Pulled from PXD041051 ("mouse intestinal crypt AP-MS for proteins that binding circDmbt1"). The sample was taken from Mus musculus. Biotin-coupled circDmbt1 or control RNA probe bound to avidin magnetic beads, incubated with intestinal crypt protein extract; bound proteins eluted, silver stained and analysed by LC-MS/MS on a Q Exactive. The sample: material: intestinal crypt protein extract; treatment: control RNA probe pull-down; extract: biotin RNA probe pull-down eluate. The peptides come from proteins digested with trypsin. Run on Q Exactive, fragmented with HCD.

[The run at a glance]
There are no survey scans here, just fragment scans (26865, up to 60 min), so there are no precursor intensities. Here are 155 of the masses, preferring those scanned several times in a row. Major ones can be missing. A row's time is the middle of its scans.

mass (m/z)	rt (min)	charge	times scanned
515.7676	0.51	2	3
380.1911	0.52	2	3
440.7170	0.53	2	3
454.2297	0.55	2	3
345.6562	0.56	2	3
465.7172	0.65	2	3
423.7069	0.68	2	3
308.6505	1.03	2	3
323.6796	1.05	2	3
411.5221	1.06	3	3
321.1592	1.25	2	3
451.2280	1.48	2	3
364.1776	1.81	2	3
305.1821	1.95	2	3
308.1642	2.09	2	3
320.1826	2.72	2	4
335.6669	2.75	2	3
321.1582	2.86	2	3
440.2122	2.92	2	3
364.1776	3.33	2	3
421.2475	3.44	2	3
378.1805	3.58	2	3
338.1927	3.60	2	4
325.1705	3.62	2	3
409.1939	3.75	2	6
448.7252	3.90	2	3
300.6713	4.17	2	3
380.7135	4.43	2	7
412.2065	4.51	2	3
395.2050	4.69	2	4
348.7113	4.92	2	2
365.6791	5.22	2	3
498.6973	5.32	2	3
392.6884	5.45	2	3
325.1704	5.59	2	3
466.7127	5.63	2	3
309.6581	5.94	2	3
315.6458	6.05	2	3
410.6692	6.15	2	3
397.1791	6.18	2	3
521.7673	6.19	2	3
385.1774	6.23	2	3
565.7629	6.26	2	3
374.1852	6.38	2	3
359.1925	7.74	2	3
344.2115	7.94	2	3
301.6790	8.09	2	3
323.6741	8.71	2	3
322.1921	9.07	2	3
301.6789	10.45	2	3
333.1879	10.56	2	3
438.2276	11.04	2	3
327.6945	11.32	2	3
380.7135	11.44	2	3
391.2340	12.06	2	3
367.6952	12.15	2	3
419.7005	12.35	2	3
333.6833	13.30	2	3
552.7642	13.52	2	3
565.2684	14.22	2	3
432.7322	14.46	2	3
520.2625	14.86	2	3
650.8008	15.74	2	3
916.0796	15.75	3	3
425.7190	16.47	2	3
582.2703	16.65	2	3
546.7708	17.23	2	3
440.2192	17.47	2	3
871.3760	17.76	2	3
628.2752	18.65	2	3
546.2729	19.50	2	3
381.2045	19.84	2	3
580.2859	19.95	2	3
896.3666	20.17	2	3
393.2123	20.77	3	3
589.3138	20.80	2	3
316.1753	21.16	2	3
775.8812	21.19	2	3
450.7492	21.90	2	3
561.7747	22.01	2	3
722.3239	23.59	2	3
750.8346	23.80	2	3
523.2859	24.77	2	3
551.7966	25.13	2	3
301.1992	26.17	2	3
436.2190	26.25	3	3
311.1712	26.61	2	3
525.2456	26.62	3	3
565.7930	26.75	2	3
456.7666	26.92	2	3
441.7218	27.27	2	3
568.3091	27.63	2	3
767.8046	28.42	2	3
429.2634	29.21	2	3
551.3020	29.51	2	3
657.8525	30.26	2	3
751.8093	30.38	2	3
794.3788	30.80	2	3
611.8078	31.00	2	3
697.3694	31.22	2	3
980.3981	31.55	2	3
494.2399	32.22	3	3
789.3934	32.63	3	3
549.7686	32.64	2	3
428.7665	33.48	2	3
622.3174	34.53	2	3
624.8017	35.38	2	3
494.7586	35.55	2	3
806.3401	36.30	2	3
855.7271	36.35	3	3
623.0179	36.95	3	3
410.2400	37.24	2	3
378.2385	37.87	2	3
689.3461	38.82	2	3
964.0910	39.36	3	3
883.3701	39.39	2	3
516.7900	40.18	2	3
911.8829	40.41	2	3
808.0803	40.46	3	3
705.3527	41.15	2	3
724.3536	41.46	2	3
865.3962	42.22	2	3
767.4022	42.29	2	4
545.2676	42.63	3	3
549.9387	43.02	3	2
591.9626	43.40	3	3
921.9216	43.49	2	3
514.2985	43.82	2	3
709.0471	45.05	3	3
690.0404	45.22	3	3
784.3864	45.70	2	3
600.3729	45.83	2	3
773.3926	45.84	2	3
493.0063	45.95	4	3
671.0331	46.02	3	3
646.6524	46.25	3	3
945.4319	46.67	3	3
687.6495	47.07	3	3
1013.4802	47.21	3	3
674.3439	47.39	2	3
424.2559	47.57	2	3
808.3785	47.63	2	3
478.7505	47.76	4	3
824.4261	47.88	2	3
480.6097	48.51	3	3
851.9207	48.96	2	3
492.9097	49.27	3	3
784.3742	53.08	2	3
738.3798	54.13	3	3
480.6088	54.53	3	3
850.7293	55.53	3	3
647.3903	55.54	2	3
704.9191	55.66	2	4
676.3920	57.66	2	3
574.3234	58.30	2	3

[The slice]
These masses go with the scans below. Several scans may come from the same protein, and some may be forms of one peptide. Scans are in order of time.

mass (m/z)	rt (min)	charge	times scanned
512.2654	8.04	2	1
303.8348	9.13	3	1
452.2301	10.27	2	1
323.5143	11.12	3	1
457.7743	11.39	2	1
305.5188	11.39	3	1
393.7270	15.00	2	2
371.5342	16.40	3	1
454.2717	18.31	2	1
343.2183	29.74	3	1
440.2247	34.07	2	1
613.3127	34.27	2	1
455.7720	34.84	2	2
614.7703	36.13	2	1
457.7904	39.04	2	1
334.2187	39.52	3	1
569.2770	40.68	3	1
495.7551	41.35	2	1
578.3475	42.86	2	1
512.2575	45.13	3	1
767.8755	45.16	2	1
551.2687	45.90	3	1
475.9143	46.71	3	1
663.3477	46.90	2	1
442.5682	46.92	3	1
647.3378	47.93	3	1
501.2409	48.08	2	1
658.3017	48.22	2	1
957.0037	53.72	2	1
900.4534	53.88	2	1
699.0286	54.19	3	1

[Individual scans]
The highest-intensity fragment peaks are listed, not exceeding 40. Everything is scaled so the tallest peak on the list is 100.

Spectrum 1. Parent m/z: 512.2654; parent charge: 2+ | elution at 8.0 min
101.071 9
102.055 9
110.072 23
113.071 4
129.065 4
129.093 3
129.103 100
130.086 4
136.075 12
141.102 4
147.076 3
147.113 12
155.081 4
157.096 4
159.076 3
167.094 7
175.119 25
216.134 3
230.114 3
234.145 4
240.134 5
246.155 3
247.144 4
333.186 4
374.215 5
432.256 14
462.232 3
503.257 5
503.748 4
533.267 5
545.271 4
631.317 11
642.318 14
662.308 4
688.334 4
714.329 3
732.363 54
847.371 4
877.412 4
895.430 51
ID: KYTQEQAR
Probability: 0.99
From: SPARC-related modular calcium-binding protein 2 (Smoc2, Q8CD91)
Interpreted peaks: y6 at 732.363, y7 at 895.430, y1 at 175.119, immonium Y at 136.075, y5 at 631.317, immonium Q at 101.071, immonium E at 102.055, y4 at 503.257, y3 at 374.215, y7-H2O at 877.412, p-NH3²⁺ at 503.748, y2 at 246.155

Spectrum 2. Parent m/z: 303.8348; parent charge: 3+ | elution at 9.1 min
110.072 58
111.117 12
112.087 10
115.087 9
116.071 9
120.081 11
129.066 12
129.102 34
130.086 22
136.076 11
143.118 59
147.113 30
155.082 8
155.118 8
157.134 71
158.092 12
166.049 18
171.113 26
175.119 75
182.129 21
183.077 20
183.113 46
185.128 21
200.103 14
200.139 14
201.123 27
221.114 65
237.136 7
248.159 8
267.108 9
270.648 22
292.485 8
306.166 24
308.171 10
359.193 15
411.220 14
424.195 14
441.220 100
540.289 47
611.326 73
ID: AQVAVHER
Probability: 0.99
From: Unconventional myosin-VIIb (Myo7b, Q99MZ6)
Interpreted peaks: y3 at 441.220, y1 at 175.119, y5 at 611.326, y3²⁺ at 221.114, int VA-CO at 143.118, immonium H at 110.072, y4 at 540.289, int VA at 171.113, y5²⁺ at 306.166, y4²⁺ at 270.648, b2-NH3 at 183.077, y3-NH3 at 424.195, b2 at 200.103, y7-NH3²⁺ at 411.220, y1-NH3 at 158.092, immonium R-NH3 at 112.087, int AVH at 308.171, int HE at 267.108, int VH at 237.136

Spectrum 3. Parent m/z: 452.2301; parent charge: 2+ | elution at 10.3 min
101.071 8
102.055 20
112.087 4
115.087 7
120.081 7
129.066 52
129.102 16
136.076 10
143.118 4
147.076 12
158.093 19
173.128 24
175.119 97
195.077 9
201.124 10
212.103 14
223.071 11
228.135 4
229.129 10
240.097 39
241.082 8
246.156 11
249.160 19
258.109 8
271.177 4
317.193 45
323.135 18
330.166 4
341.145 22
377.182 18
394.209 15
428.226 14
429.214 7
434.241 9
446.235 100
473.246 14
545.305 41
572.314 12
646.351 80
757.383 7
ID: EQTVEAAR
Probability: 0.99
From: Unconventional myosin-VIIb (Myo7b, Q99MZ6)
Interpreted peaks: y4 at 446.235, y1 at 175.119, y6 at 646.351, y3 at 317.193, y5 at 545.305, b2-H2O at 240.097, int TV-CO at 173.128, b3-H2O at 341.145, a1 at 102.055, y1-NH3 at 158.093, y4-H2O at 428.226, y2 at 246.156, y2-NH3 at 229.129, int TV at 201.124, b2 at 258.109, b2-NH3 at 241.082, immonium Q at 101.071, y7-NH3 at 757.383, immonium R-NH3 at 112.087, int TVE at 330.166

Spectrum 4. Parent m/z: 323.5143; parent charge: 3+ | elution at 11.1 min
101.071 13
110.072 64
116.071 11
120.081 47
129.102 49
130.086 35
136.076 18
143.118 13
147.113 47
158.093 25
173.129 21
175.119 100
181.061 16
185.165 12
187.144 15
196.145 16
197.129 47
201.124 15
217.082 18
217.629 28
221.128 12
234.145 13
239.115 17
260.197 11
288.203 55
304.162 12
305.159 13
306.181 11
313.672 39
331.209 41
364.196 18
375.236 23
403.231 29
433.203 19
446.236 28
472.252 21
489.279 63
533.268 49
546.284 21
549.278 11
ID: QLTHNSIR
Probability: 0.99
From: Unconventional myosin-VIIb (Myo7b, Q99MZ6)
Interpreted peaks: y1 at 175.119, immonium H at 110.072, y4 at 489.279, y2 at 288.203, y5²⁺ at 313.672, y1-NH3 at 158.093, y3 at 375.236, y4-NH3 at 472.252, y6²⁺ at 364.196, y5-NH3²⁺ at 305.159, a1 at 101.071

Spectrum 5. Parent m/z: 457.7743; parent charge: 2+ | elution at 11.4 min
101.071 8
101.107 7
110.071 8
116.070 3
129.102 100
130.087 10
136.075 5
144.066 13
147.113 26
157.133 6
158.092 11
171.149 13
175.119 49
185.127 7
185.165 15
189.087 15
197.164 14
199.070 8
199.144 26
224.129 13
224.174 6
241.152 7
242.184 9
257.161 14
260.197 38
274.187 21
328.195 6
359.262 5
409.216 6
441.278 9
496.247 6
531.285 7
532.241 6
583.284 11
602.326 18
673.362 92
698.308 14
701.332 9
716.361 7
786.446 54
ID: KLAAQEVR
Probability: 0.99
From: Unconventional myosin-VIIb (Myo7b, Q99MZ6)
Interpreted peaks: y6 at 673.362, y7 at 786.446, y1 at 175.119, y2 at 274.187, y5 at 602.326, y2-NH3 at 257.161, y1-NH3 at 158.092, b2 at 242.184, immonium Q at 101.071, a1 at 101.107, int LA at 185.127, y4 at 531.285, b2-H2O at 224.174, int LA-CO at 157.133

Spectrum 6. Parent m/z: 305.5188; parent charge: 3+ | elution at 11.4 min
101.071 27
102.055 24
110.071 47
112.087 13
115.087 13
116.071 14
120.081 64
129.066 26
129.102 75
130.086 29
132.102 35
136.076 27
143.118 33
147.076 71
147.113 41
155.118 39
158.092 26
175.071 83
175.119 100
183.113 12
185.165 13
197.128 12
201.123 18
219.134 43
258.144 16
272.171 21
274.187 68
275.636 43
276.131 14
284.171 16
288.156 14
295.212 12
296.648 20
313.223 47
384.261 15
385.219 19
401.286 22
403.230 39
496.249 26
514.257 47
ID: KLAAQEVR
Probability: 0.99
From: Unconventional myosin-VIIb (Myo7b, Q99MZ6)
Interpreted peaks: y1 at 175.119, y2 at 274.187, y4-NH3 at 514.257, b3 at 313.223, y3 at 403.230, immonium Q at 101.071, y1-NH3 at 158.092, immonium E at 102.055, y3-H2O at 385.219, b4 at 384.261, immonium R-NH3 at 112.087, b3-H2O at 295.212

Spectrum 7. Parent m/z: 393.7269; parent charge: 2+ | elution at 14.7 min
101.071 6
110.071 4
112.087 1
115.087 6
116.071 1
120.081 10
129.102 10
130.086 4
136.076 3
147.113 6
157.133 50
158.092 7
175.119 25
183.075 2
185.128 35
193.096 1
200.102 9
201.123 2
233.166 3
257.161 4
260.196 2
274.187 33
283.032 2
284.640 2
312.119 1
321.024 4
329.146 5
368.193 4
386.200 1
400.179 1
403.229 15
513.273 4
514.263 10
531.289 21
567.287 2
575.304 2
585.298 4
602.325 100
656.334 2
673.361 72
Relative to scan 5, the neutral mass is about 128.09 Da lighter. Recurring here: scan 5's y1, y2, y4, y5 and y6.
ID: LAAQEVR
Probability: 0.99
From: Unconventional myosin-VIIb (Myo7b, Q99MZ6)
Interpreted peaks: y5 at 602.325, y6 at 673.361, a2 at 157.133, b2 at 185.128, y2 at 274.187, y1 at 175.119, y4 at 531.289, y3 at 403.229, y4-NH3 at 514.263, int AQ at 200.102, y1-NH3 at 158.092, immonium Q at 101.071, int AQE at 329.146, y5-NH3 at 585.298, y2-NH3 at 257.161, y6-NH3 at 656.334, y3-NH3 at 386.200, immonium R-NH3 at 112.087

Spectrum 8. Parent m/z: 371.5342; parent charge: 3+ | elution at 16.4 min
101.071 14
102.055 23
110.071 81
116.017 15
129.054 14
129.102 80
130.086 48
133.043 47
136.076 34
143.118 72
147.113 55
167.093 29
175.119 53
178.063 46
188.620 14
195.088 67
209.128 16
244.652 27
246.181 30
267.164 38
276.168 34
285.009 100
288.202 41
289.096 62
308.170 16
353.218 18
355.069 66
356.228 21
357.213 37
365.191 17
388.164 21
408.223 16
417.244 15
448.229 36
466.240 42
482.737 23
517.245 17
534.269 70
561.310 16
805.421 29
ID: LGHGTIC[Carbamidomethyl]QVK
Probability: 0.99
From: Unconventional myosin-VIIb (Myo7b, Q99MZ6)
Interpreted peaks: immonium H at 110.071, y1-H2O at 129.102, a2 at 143.118, y4 at 534.269, y1 at 147.113, y1-NH3 at 130.086, immonium C(cam) at 133.043, b5 at 466.240, y3-NH3 at 357.213, b5-H2O at 448.229, y2 at 246.181, y7 at 805.421, int C[Carbamidomethyl]QV at 388.164, y3-H2O at 356.228, b4 at 365.191, y4-NH3 at 517.245, b3 at 308.170, b6-H2O at 561.310, immonium Q at 101.071

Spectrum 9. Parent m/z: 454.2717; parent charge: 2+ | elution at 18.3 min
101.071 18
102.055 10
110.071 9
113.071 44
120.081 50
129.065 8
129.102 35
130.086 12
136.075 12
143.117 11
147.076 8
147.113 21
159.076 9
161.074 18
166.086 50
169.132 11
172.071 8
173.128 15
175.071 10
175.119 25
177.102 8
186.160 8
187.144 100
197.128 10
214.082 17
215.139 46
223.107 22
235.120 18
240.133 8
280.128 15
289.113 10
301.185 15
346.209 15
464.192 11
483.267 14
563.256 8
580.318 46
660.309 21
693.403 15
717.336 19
ID: TLLPHAQK
Probability: 0.99
From: Unconventional myosin-VIIb (Myo7b, Q99MZ6)
Interpreted peaks: a2 at 187.144, y5 at 580.318, b2 at 215.139, y1-H2O at 129.102, y1 at 147.113, immonium Q at 101.071, y6 at 693.403, y3 at 346.209, y4 at 483.267, y1-NH3 at 130.086, b2-H2O at 197.128, immonium H at 110.071

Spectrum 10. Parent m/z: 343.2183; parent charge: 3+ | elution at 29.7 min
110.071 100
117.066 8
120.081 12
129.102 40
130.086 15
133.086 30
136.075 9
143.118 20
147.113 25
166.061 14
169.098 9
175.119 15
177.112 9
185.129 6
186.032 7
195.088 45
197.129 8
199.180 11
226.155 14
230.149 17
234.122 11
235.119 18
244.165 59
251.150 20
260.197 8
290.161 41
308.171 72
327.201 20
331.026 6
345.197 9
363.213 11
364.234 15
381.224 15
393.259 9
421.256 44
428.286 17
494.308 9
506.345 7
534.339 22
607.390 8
ID: HGLLLIHPK
Probability: 0.99
From: Unconventional myosin-VIIb (Myo7b, Q99MZ6)
Interpreted peaks: immonium H at 110.071, b3 at 308.171, y2 at 244.165, b2 at 195.088, b4 at 421.256, b3-H2O at 290.161, y1-H2O at 129.102, y1 at 147.113, b5 at 534.339, int IH at 251.150, int HP at 235.119, int LIH at 364.234, y1-NH3 at 130.086, y3 at 381.224, y2-H2O at 226.155, y3-H2O at 363.213, a4 at 393.259, y4 at 494.308, y5 at 607.390, a5 at 506.345

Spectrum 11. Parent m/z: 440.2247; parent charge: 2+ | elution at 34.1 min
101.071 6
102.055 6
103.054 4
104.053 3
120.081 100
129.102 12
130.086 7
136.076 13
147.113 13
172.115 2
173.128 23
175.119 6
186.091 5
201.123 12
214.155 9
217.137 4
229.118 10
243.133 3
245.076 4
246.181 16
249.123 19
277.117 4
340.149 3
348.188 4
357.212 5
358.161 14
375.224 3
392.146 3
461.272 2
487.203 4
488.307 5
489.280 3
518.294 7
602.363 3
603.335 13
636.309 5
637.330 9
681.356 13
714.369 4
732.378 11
ID: FEDLEVK
Probability: 0.99
From: Unconventional myosin-VIIb (Myo7b, Q99MZ6)
Interpreted peaks: immonium F at 120.081, a2 at 249.123, y2 at 246.181, int EDL at 358.161, y1 at 147.113, y5 at 603.335, int DL-CO at 201.123, y1-H2O at 129.102, y6 at 732.378, int DL at 229.118, y1-NH3 at 130.086, immonium E at 102.055, y3-H2O at 357.212, y4 at 488.307, int EDLE at 487.203, int ED at 245.076, y6-H2O at 714.369, b2 at 277.117, int EDL-H2O at 340.149, int LE at 243.133, y3 at 375.224, b3 at 392.146

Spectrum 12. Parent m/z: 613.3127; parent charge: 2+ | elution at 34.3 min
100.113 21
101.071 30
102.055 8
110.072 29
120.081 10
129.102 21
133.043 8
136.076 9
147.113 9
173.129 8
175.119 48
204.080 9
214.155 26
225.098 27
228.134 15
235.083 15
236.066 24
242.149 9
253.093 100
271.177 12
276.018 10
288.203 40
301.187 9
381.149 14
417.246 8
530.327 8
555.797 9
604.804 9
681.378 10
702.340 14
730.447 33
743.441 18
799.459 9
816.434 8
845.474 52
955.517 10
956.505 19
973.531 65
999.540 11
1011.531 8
ID: DHQDTVLEIR
Probability: 0.99
From: Unconventional myosin-VIIb (Myo7b, Q99MZ6)
Interpreted peaks: b2 at 253.093, y8 at 973.531, y7 at 845.474, y1 at 175.119, y2 at 288.203, y6 at 730.447, immonium Q at 101.071, immonium H at 110.072, a2 at 225.098, y8-NH3 at 956.505, b2-H2O at 235.083, b3 at 381.149, y2-NH3 at 271.177, y8-H2O at 955.517, y9²⁺ at 555.797, p-NH3²⁺ at 604.804, immonium E at 102.055, y3 at 417.246, y4 at 530.327

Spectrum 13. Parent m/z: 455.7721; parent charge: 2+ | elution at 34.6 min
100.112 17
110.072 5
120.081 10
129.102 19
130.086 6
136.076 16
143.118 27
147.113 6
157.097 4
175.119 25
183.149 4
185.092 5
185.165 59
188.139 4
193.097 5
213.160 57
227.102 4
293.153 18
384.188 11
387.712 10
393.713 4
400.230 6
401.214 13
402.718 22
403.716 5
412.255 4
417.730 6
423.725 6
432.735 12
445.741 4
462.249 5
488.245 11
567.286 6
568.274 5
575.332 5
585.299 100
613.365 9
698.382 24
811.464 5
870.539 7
ID: VLLPSPER
Probability: 0.99
From: Unconventional myosin-VIIb (Myo7b, Q99MZ6)
Interpreted peaks: y5 at 585.299, a2 at 185.165, b2 at 213.160, y1 at 175.119, y6 at 698.382, y5²⁺ at 293.153, y3 at 401.214, y4 at 488.245, y3-NH3 at 384.188, y5-H2O at 567.286, int PS at 185.092, y5-NH3 at 568.274, y7 at 811.464, int PE at 227.102, int PS-CO at 157.097

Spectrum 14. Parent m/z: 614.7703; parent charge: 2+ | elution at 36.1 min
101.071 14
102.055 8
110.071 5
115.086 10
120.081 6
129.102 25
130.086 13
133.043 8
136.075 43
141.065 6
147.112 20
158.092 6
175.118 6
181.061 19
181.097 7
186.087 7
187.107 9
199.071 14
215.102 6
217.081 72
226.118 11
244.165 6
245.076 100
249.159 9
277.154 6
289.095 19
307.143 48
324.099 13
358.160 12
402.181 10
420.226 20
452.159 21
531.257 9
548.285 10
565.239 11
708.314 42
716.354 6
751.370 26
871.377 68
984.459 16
ID: DEIYC[Carbamidomethyl]QIC[Carbamidomethyl]K
Probability: 0.99
From: Unconventional myosin-VIIb (Myo7b, Q99MZ6)
Interpreted peaks: b2 at 245.076, a2 at 217.081, y6 at 871.377, y2 at 307.143, immonium Y at 136.075, y5 at 708.314, y1-H2O at 129.102, int YC[Carbamidomethyl]Q at 452.159, y3 at 420.226, y1 at 147.112, int C[Carbamidomethyl]Q at 289.095, y7 at 984.459, immonium Q at 101.071, int YC[Carbamidomethyl] at 324.099, y1-NH3 at 130.086, b3 at 358.160, int IYC[Carbamidomethyl]Q at 565.239, y4 at 548.285, int C[Carbamidomethyl]QI at 402.181, int IY-CO at 249.159, y4-NH3 at 531.257, immonium E at 102.055, immonium C(cam) at 133.043, int IY at 277.154

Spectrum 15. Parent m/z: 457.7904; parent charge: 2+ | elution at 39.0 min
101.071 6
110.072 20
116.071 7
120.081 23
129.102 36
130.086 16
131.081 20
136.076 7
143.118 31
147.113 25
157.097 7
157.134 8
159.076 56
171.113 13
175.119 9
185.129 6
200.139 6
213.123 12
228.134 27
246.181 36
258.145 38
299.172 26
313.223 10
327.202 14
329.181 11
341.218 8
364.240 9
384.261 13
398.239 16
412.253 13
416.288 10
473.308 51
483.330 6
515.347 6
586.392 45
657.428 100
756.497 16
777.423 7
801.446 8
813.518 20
ID: TGVAIGGIVK
Probability: 0.90
From: Unconventional myosin-VIIb (Myo7b, Q99MZ6)
Interpreted peaks: y7 at 657.428, b2 at 159.076, y5 at 473.308, y6 at 586.392, b3 at 258.145, y2 at 246.181, y1-H2O at 129.102, int VA-CO at 143.118, int GVA at 228.134, int AIGG at 299.172, y1 at 147.113, a2 at 131.081, y9 at 813.518, y8 at 756.497, y1-NH3 at 130.086, int GGIV at 327.202, int VA at 171.113, b4 at 329.181, y4 at 416.288, int GVAI at 341.218, int AI-CO at 157.134, int GV at 157.097, int AI at 185.129

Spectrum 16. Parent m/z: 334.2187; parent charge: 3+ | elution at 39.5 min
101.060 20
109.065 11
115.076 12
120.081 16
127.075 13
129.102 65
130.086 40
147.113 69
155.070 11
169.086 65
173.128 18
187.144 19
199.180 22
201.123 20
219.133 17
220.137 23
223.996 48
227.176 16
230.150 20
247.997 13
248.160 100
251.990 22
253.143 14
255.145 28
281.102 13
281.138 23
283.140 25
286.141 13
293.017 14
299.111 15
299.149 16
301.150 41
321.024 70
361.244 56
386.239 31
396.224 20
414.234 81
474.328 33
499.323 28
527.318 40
ID: KGDLLILTK
Probability: 0.99
From: Unconventional myosin-VIIb (Myo7b, Q99MZ6)
Interpreted peaks: y2 at 248.160, b4 at 414.234, y1 at 147.113, y1-H2O at 129.102, y3 at 361.244, b3 at 301.150, b5 at 527.318, y1-NH3 at 130.086, y4 at 474.328, a4 at 386.239, a5 at 499.323, b3-H2O at 283.140, int LL-CO at 199.180, b4-H2O at 396.224, y2-H2O at 230.150, int LL at 227.176, int GDL at 286.141

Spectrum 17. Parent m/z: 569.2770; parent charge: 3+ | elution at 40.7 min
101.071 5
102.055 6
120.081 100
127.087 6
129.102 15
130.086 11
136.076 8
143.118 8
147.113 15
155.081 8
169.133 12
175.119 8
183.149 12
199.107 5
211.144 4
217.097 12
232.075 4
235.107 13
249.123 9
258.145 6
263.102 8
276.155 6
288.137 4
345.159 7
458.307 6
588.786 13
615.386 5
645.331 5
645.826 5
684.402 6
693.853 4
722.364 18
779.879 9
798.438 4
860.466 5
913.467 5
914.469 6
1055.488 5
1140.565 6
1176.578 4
ID: FDGPISDRPMSNLEK
Probability: 0.99
From: Unconventional myosin-VIIb (Myo7b, Q99MZ6)
Interpreted peaks: immonium F at 120.081, y13²⁺ at 722.364, y1-H2O at 129.102, y1 at 147.113, a2 at 235.107, y10²⁺ at 588.786, int PI-CO at 183.149, y1-NH3 at 130.086, y14²⁺ at 779.879, b2 at 263.102, int GP at 155.081, y2-H2O at 258.145, immonium E at 102.055, y2 at 276.155, int GP-CO at 127.087, y11²⁺ at 645.331, y12²⁺ at 693.853, int PI at 211.144

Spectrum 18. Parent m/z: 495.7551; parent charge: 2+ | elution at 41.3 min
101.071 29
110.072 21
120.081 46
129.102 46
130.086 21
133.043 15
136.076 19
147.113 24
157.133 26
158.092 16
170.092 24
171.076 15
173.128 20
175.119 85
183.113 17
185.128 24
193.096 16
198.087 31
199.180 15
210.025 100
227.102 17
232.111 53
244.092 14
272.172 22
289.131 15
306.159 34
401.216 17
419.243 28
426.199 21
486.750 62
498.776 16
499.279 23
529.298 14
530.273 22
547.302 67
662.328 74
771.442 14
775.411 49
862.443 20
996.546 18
ID: QSLDQLMR
Probability: 0.99
From: Unconventional myosin-VIIb (Myo7b, Q99MZ6)
Interpreted peaks: y1 at 175.119, y5 at 662.328, y4 at 547.302, p-H2O²⁺ at 486.750, y6 at 775.411, y2 at 306.159, b2-H2O at 198.087, a1 at 101.071, y3 at 419.243, y4-NH3 at 530.273, b4-H2O at 426.199, y7 at 862.443, y1-NH3 at 158.092, y2-NH3 at 289.131, int DQ at 244.092

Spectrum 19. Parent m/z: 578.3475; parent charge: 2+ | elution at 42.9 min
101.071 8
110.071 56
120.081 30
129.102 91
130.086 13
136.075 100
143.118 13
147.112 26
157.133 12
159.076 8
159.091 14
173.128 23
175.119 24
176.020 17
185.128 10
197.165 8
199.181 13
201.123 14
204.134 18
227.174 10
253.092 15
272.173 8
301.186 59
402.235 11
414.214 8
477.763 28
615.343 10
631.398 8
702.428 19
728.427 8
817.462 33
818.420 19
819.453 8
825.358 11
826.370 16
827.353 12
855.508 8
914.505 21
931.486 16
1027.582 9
ID: KLWLNVTPGK
Probability: 0.99
From: Unconventional myosin-VIIb (Myo7b, Q99MZ6)
Interpreted peaks: y1-H2O at 129.102, y3 at 301.186, y1 at 147.112, y8 at 914.505, y2 at 204.134, immonium W at 159.091, y1-NH3 at 130.086, y4 at 402.235, y6 at 615.343, y9 at 1027.582, y7 at 728.427, b7 at 855.508, int WLN at 414.214

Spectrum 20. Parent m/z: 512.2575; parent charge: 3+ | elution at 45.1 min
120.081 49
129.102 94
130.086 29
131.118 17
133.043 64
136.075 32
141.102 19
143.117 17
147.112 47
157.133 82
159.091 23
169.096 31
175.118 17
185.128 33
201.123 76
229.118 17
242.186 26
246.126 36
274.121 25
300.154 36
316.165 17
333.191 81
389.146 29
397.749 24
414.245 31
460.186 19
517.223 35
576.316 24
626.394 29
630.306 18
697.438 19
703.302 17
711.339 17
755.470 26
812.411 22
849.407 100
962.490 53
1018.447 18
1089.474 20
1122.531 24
ID: IADLC[Carbamidomethyl]LGTDKDWK
Probability: 0.99
From: Unconventional myosin-VIIb (Myo7b, Q99MZ6)
Interpreted peaks: y7 at 849.407, y1-H2O at 129.102, a2 at 157.133, y2 at 333.191, int DL-CO at 201.123, immonium C(cam) at 133.043, y8 at 962.490, y1 at 147.112, int LC[Carbamidomethyl]-CO at 246.126, b3 at 300.154, b2 at 185.128, y1-NH3 at 130.086, int DLC[Carbamidomethyl] at 389.146, int LC[Carbamidomethyl] at 274.121, y4 at 576.316, y9 at 1122.531, immonium W at 159.091, int ADLC[Carbamidomethyl] at 460.186, y12²⁺ at 711.339, y2-NH3 at 316.165, int DL at 229.118

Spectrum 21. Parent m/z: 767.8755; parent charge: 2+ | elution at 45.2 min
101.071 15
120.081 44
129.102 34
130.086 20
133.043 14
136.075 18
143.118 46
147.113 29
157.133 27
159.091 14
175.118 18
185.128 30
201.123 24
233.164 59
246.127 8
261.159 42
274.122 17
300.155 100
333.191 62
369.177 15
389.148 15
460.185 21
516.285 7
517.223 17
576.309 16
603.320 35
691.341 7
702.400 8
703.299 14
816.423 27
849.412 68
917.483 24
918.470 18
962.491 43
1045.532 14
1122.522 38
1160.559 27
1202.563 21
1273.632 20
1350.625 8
Same neutral mass as scan 20, at another charge and at about the same time. Shared peaks include that scan's b2, b3, y1, y2, y4, y7, y8 and y9.
ID: IADLC[Carbamidomethyl]LGTDKDWK
Probability: 0.90
From: Unconventional myosin-VIIb (Myo7b, Q99MZ6)
Interpreted peaks: b3 at 300.155, y7 at 849.412, y2 at 333.191, y8 at 962.491, y9 at 1122.522, y1-H2O at 129.102, b2 at 185.128, y1 at 147.113, a2 at 157.133, int ADLC[Carbamidomethyl] at 460.185, b11 at 1202.563, y1-NH3 at 130.086, int LC[Carbamidomethyl] at 274.122, y4 at 576.309, int DLC[Carbamidomethyl] at 389.148, immonium C(cam) at 133.043, immonium W at 159.091, y11 at 1350.625, int LC[Carbamidomethyl]-CO at 246.127, y5 at 691.341

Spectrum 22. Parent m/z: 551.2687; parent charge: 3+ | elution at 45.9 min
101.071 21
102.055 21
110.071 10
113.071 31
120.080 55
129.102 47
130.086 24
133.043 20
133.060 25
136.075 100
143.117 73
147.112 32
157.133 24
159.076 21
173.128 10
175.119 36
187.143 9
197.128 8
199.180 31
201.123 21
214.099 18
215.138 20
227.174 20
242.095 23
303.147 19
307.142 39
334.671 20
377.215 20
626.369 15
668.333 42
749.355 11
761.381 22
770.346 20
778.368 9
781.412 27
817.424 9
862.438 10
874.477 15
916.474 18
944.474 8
Relative to scan 14, the neutral mass is about 423.26 Da heavier. Shared peaks include that scan's y1 and y2. Shifted by that mass: scan 14's b2 to 668.333 (b6 here), b3 to 781.412 (b7 here).
ID: PGLRDEIYC[Carbamidomethyl]QIC[Carbamidomethyl]K
Probability: 0.99
From: Unconventional myosin-VIIb (Myo7b, Q99MZ6)
Interpreted peaks: immonium Y at 136.075, y1-H2O at 129.102, b6 at 668.333, y2 at 307.142, y1 at 147.112, b7 at 781.412, y1-NH3 at 130.086, immonium Q at 101.071, immonium E at 102.055, b6²⁺ at 334.671, immonium C(cam) at 133.043, y11²⁺ at 749.355, b8 at 944.474

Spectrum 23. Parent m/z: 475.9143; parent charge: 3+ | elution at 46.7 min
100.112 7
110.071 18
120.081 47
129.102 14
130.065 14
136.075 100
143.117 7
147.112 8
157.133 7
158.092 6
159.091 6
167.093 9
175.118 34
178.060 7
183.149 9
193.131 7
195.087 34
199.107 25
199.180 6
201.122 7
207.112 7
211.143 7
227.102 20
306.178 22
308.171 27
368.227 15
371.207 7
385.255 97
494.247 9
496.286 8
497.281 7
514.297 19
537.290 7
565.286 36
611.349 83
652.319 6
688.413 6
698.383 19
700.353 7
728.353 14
ID: GHLWAYSPEPLR
Probability: 0.99
From: Unconventional myosin-VIIb (Myo7b, Q99MZ6)
Interpreted peaks: immonium Y at 136.075, y3 at 385.255, y5 at 611.349, b5 at 565.286, y1 at 175.118, b2 at 195.087, b3 at 308.171, int PE-CO at 199.107, y5²⁺ at 306.178, int PE at 227.102, y6 at 698.383, y4 at 514.297, immonium H at 110.071, y3-NH3 at 368.227, b6 at 728.353, a2 at 167.093, b4 at 494.247, int PL-CO at 183.149, y4-H2O at 496.286, a6 at 700.353, int PL at 211.143, y3²⁺ at 193.131, a5 at 537.290, int LWA at 371.207, y1-NH3 at 158.092, immonium W at 159.091

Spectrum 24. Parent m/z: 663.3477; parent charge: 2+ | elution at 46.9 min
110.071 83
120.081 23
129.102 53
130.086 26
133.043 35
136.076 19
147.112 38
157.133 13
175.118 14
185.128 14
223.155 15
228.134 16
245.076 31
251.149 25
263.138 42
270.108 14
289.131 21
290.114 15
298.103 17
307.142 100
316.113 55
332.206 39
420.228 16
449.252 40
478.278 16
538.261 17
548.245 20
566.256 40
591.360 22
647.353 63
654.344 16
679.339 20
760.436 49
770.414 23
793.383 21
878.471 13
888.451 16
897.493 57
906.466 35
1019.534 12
ID: EDAIHLGGLIC[Carbamidomethyl]K
Probability: 0.99
From: Unconventional myosin-VIIb (Myo7b, Q99MZ6)
Interpreted peaks: y2 at 307.142, immonium H at 110.071, y6 at 647.353, y8 at 897.493, b3 at 316.113, y1-H2O at 129.102, y7 at 760.436, b5 at 566.256, y8²⁺ at 449.252, y1 at 147.112, immonium C(cam) at 133.043, b9 at 906.466, b2 at 245.076, y1-NH3 at 130.086, int IH at 251.149, y2-H2O at 289.131, b8 at 793.383, b6 at 679.339, b5-H2O at 548.245, b3-H2O at 298.103, a5 at 538.261, y3 at 420.228, b9-H2O at 888.451, p-H2O²⁺ at 654.344, int LGG at 228.134, y2-NH3 at 290.114, int IH-CO at 223.155, int AI at 185.128, int AI-CO at 157.133, a9 at 878.471

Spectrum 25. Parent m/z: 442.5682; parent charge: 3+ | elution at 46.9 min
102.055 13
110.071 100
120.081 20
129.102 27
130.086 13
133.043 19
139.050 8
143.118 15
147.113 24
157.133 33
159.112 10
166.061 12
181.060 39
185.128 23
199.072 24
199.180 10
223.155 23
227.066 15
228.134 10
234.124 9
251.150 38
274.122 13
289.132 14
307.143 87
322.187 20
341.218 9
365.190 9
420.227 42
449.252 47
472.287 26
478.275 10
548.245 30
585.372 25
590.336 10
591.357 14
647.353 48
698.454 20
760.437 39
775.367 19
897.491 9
The same neutral mass as scan 24, in a different charge state and at about the same time. Recurring here: scan 24's y1, y2, y3, y6, y7, y8 and y8²⁺.
ID: EDAIHLGGLIC[Carbamidomethyl]K
Probability: 0.99
From: Unconventional myosin-VIIb (Myo7b, Q99MZ6)
Interpreted peaks: immonium H at 110.071, y2 at 307.143, y6 at 647.353, y8²⁺ at 449.252, y3 at 420.227, y7 at 760.437, int IH at 251.150, int AI-CO at 157.133, b5-H2O at 548.245, y1-H2O at 129.102, y1 at 147.113, int AI at 185.128, int IH-CO at 223.155, int AIH at 322.187, immonium C(cam) at 133.043, b8-H2O at 775.367, b2-H2O at 227.066, y2-H2O at 289.132, a1 at 102.055, y1-NH3 at 130.086, int IC[Carbamidomethyl] at 274.122, int LGG at 228.134, y5 at 590.336, y8 at 897.491, int HLGG at 365.190, int LGGL at 341.218

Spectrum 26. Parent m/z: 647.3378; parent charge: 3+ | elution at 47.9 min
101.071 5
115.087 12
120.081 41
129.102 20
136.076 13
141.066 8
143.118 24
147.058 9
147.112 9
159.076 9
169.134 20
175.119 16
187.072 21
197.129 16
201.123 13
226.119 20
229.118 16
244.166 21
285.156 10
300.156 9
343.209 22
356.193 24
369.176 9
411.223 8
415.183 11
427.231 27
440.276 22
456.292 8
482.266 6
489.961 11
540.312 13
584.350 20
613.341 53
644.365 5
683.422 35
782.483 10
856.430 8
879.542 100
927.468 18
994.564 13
ID: [Carbamidomethyl]-INAAIFTPQAQDPQNVR
Probability: 0.75
Alternatives: another sequence or form, 0.25
From: Unconventional myosin-VIIb (Myo7b, Q99MZ6), if the peptide is right
Interpreted peaks: y5 at 613.341, immonium F at 120.081, b4 at 427.231, b3 at 356.193, a1 at 143.118, y8 at 927.468, y1 at 175.119, b5 at 540.312, b2 at 285.156, y7 at 856.430, immonium Q at 101.071

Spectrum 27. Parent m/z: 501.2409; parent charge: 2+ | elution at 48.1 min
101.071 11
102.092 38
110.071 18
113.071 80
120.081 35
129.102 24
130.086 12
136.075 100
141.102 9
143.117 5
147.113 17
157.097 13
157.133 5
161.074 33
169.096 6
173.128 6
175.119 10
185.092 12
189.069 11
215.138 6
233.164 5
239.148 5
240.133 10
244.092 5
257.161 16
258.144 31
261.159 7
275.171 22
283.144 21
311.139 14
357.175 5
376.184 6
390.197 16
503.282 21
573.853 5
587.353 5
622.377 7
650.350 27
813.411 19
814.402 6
ID: GMYFLDQK
Probability: 0.99
From: Unconventional myosin-VIIb (Myo7b, Q99MZ6)
Interpreted peaks: immonium Y at 136.075, immonium F at 120.081, a2 at 161.074, y2-NH3 at 258.144, y5 at 650.350, y1-H2O at 129.102, y2 at 275.171, int YF-CO at 283.144, y4 at 503.282, y6 at 813.411, y1 at 147.113, y2-H2O at 257.161, y3 at 390.197, int YF at 311.139, y1-NH3 at 130.086, immonium Q at 101.071, b2 at 189.069, int FL at 261.159, int FLD at 376.184, int FL-CO at 233.164, int DQ at 244.092, int LDQ at 357.175

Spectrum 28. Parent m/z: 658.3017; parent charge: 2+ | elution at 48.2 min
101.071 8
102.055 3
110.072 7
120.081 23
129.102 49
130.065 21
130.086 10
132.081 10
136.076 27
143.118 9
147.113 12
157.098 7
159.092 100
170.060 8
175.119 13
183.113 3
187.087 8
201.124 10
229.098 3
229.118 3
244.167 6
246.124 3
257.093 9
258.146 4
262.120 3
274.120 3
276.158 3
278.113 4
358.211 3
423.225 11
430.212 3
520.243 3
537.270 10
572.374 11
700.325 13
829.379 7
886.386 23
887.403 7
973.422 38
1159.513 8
ID: GVWSGEYNFEK
Probability: 0.99
From: Unconventional myosin-VIIb (Myo7b, Q99MZ6)
Interpreted peaks: immonium W at 159.092, a2 at 129.102, y8 at 973.422, immonium Y at 136.076, y7 at 886.386, immonium F at 120.081, y5 at 700.325, y1 at 147.113, y3 at 423.225, y1-NH3 at 130.086, y4 at 537.270, y9 at 1159.513, y6 at 829.379, b2 at 157.098, int YN at 278.113, y2-H2O at 258.146, immonium E at 102.055, int WS-CO at 246.124, int WS at 274.120, b4 at 430.212, y2 at 276.158, y4-NH3 at 520.243, int NF at 262.120

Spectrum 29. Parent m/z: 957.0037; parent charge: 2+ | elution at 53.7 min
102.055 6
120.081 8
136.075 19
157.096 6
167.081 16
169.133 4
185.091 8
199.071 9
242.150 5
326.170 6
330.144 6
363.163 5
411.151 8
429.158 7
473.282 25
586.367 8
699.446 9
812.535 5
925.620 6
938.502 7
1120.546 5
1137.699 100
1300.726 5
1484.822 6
ID: [Gln->pyro-Glu]-QTSEPSYPDILLIAINR
Probability: 0.90
From: Unconventional myosin-VIIb (Myo7b, Q99MZ6)
Interpreted peaks: y10 at 1137.699, y4 at 473.282, immonium Y at 136.075, y6 at 699.446, y5 at 586.367, a2 at 185.091, b4-H2O at 411.151, b4 at 429.158, y13 at 1484.822, int PDI at 326.170, immonium E at 102.055, y8 at 925.620, y7 at 812.535

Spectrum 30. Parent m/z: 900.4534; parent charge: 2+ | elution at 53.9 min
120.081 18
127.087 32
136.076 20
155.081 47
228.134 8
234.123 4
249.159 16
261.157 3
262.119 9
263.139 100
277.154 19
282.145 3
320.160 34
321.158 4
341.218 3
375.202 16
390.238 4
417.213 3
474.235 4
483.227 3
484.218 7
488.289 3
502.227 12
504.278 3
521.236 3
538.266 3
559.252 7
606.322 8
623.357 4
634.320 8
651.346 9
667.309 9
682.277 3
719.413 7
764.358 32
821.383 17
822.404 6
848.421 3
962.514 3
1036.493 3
ID: YLLNFISQGPPSYGPF
Probability: 0.99
From: Unconventional myosin-VIIb (Myo7b, Q99MZ6)
Interpreted peaks: y2 at 263.139, int GP at 155.081, y3 at 320.160, int GP-CO at 127.087, y7 at 764.358, immonium Y at 136.076, b2 at 277.154, immonium F at 120.081, y8 at 821.383, a2 at 249.159, int LNF at 375.202, int PPSYG at 502.227, y6 at 667.309, int NF at 262.119, b5 at 651.346, b5-NH3 at 634.320, int LN at 228.134, b3 at 390.238, int NF-CO at 234.123, a5 at 623.357, int LLN at 341.218, int LLNF at 488.289, int PPS at 282.145, b4 at 504.278, int FI at 261.157, y4 at 483.227

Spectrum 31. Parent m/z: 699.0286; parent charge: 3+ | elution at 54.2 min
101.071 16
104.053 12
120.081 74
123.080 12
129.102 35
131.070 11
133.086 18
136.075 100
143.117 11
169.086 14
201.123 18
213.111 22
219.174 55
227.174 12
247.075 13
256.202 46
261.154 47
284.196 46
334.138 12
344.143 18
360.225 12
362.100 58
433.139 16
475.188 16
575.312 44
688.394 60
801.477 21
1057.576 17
ID: MDDLLTSYVQQLLNTVNK
Probability: 0.90
From: Unconventional myosin-VIIb (Myo7b, Q99MZ6)
Interpreted peaks: immonium Y at 136.075, y6 at 688.394, b3 at 362.100, y2 at 261.154, y5 at 575.312, y1-H2O at 129.102, y7 at 801.477, int TV at 201.123, int DDL at 344.143, immonium Q at 101.071, b4 at 475.188, b2 at 247.075, int LL at 227.174, immonium M at 104.053, y3 at 360.225

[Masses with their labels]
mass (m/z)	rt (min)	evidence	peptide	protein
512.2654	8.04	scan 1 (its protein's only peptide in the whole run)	KYTQEQAR	Smoc2 (rests on one peptide)
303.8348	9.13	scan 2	AQVAVHER	Myo7b
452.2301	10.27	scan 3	EQTVEAAR	Myo7b
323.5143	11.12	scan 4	QLTHNSIR	Myo7b
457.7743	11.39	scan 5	KLAAQEVR	Myo7b
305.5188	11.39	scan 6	KLAAQEVR	Myo7b
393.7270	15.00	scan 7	LAAQEVR	Myo7b
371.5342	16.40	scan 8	LGHGTIC[Carbamidomethyl]QVK	Myo7b
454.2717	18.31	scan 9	TLLPHAQK	Myo7b
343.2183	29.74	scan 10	HGLLLIHPK	Myo7b
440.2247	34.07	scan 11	FEDLEVK	Myo7b
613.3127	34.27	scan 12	DHQDTVLEIR	Myo7b
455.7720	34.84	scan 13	VLLPSPER	Myo7b
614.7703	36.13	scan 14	DEIYC[Carbamidomethyl]QIC[Carbamidomethyl]K	Myo7b
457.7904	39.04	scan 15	TGVAIGGIVK	Myo7b
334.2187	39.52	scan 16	KGDLLILTK	Myo7b
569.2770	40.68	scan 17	FDGPISDRPMSNLEK	Myo7b
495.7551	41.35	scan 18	QSLDQLMR	Myo7b
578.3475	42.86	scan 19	KLWLNVTPGK	Myo7b
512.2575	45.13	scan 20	IADLC[Carbamidomethyl]LGTDKDWK	Myo7b
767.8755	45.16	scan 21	IADLC[Carbamidomethyl]LGTDKDWK	Myo7b
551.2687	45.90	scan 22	PGLRDEIYC[Carbamidomethyl]QIC[Carbamidomethyl]K	Myo7b
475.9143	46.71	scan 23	GHLWAYSPEPLR	Myo7b
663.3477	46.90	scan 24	EDAIHLGGLIC[Carbamidomethyl]K	Myo7b
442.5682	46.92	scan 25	EDAIHLGGLIC[Carbamidomethyl]K	Myo7b
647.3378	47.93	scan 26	[Carbamidomethyl]-INAAIFTPQAQDPQNVR (uncertain)	Myo7b, if the peptide is right
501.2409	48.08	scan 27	GMYFLDQK	Myo7b
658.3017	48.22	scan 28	GVWSGEYNFEK	Myo7b
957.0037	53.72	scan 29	[Gln->pyro-Glu]-QTSEPSYPDILLIAINR	Myo7b
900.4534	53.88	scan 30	YLLNFISQGPPSYGPF	Myo7b
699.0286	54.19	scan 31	MDDLLTSYVQQLLNTVNK	Myo7b

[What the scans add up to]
- Scans 2, 3, 4, 5, 6, 7, 8, 9, 10, 11, 12, 13, 14, 15, 16, 17, 18, 19, 20, 21, 22, 23, 24, 25, 27, 28, 29, 30 and 31: 26 peptides of Unconventional myosin-VIIb (Myo7b, Q99MZ6). These scans cover residues 20-29, 602-611, 635-642, 706-713, 727-739, 749-758, 893-900, 937-943, 1075-1089, 1101-1113, 1147-1162, 1310-1320, 1391-1398, 1432-1439, 1522-1530, 1584-1591, 1636-1647, 1714-1721, 1743-1750, 1890-1899, 1926-1937, 2013-2038 and 2084-2101 of its 2113 residues. Scan 26 may belong here too.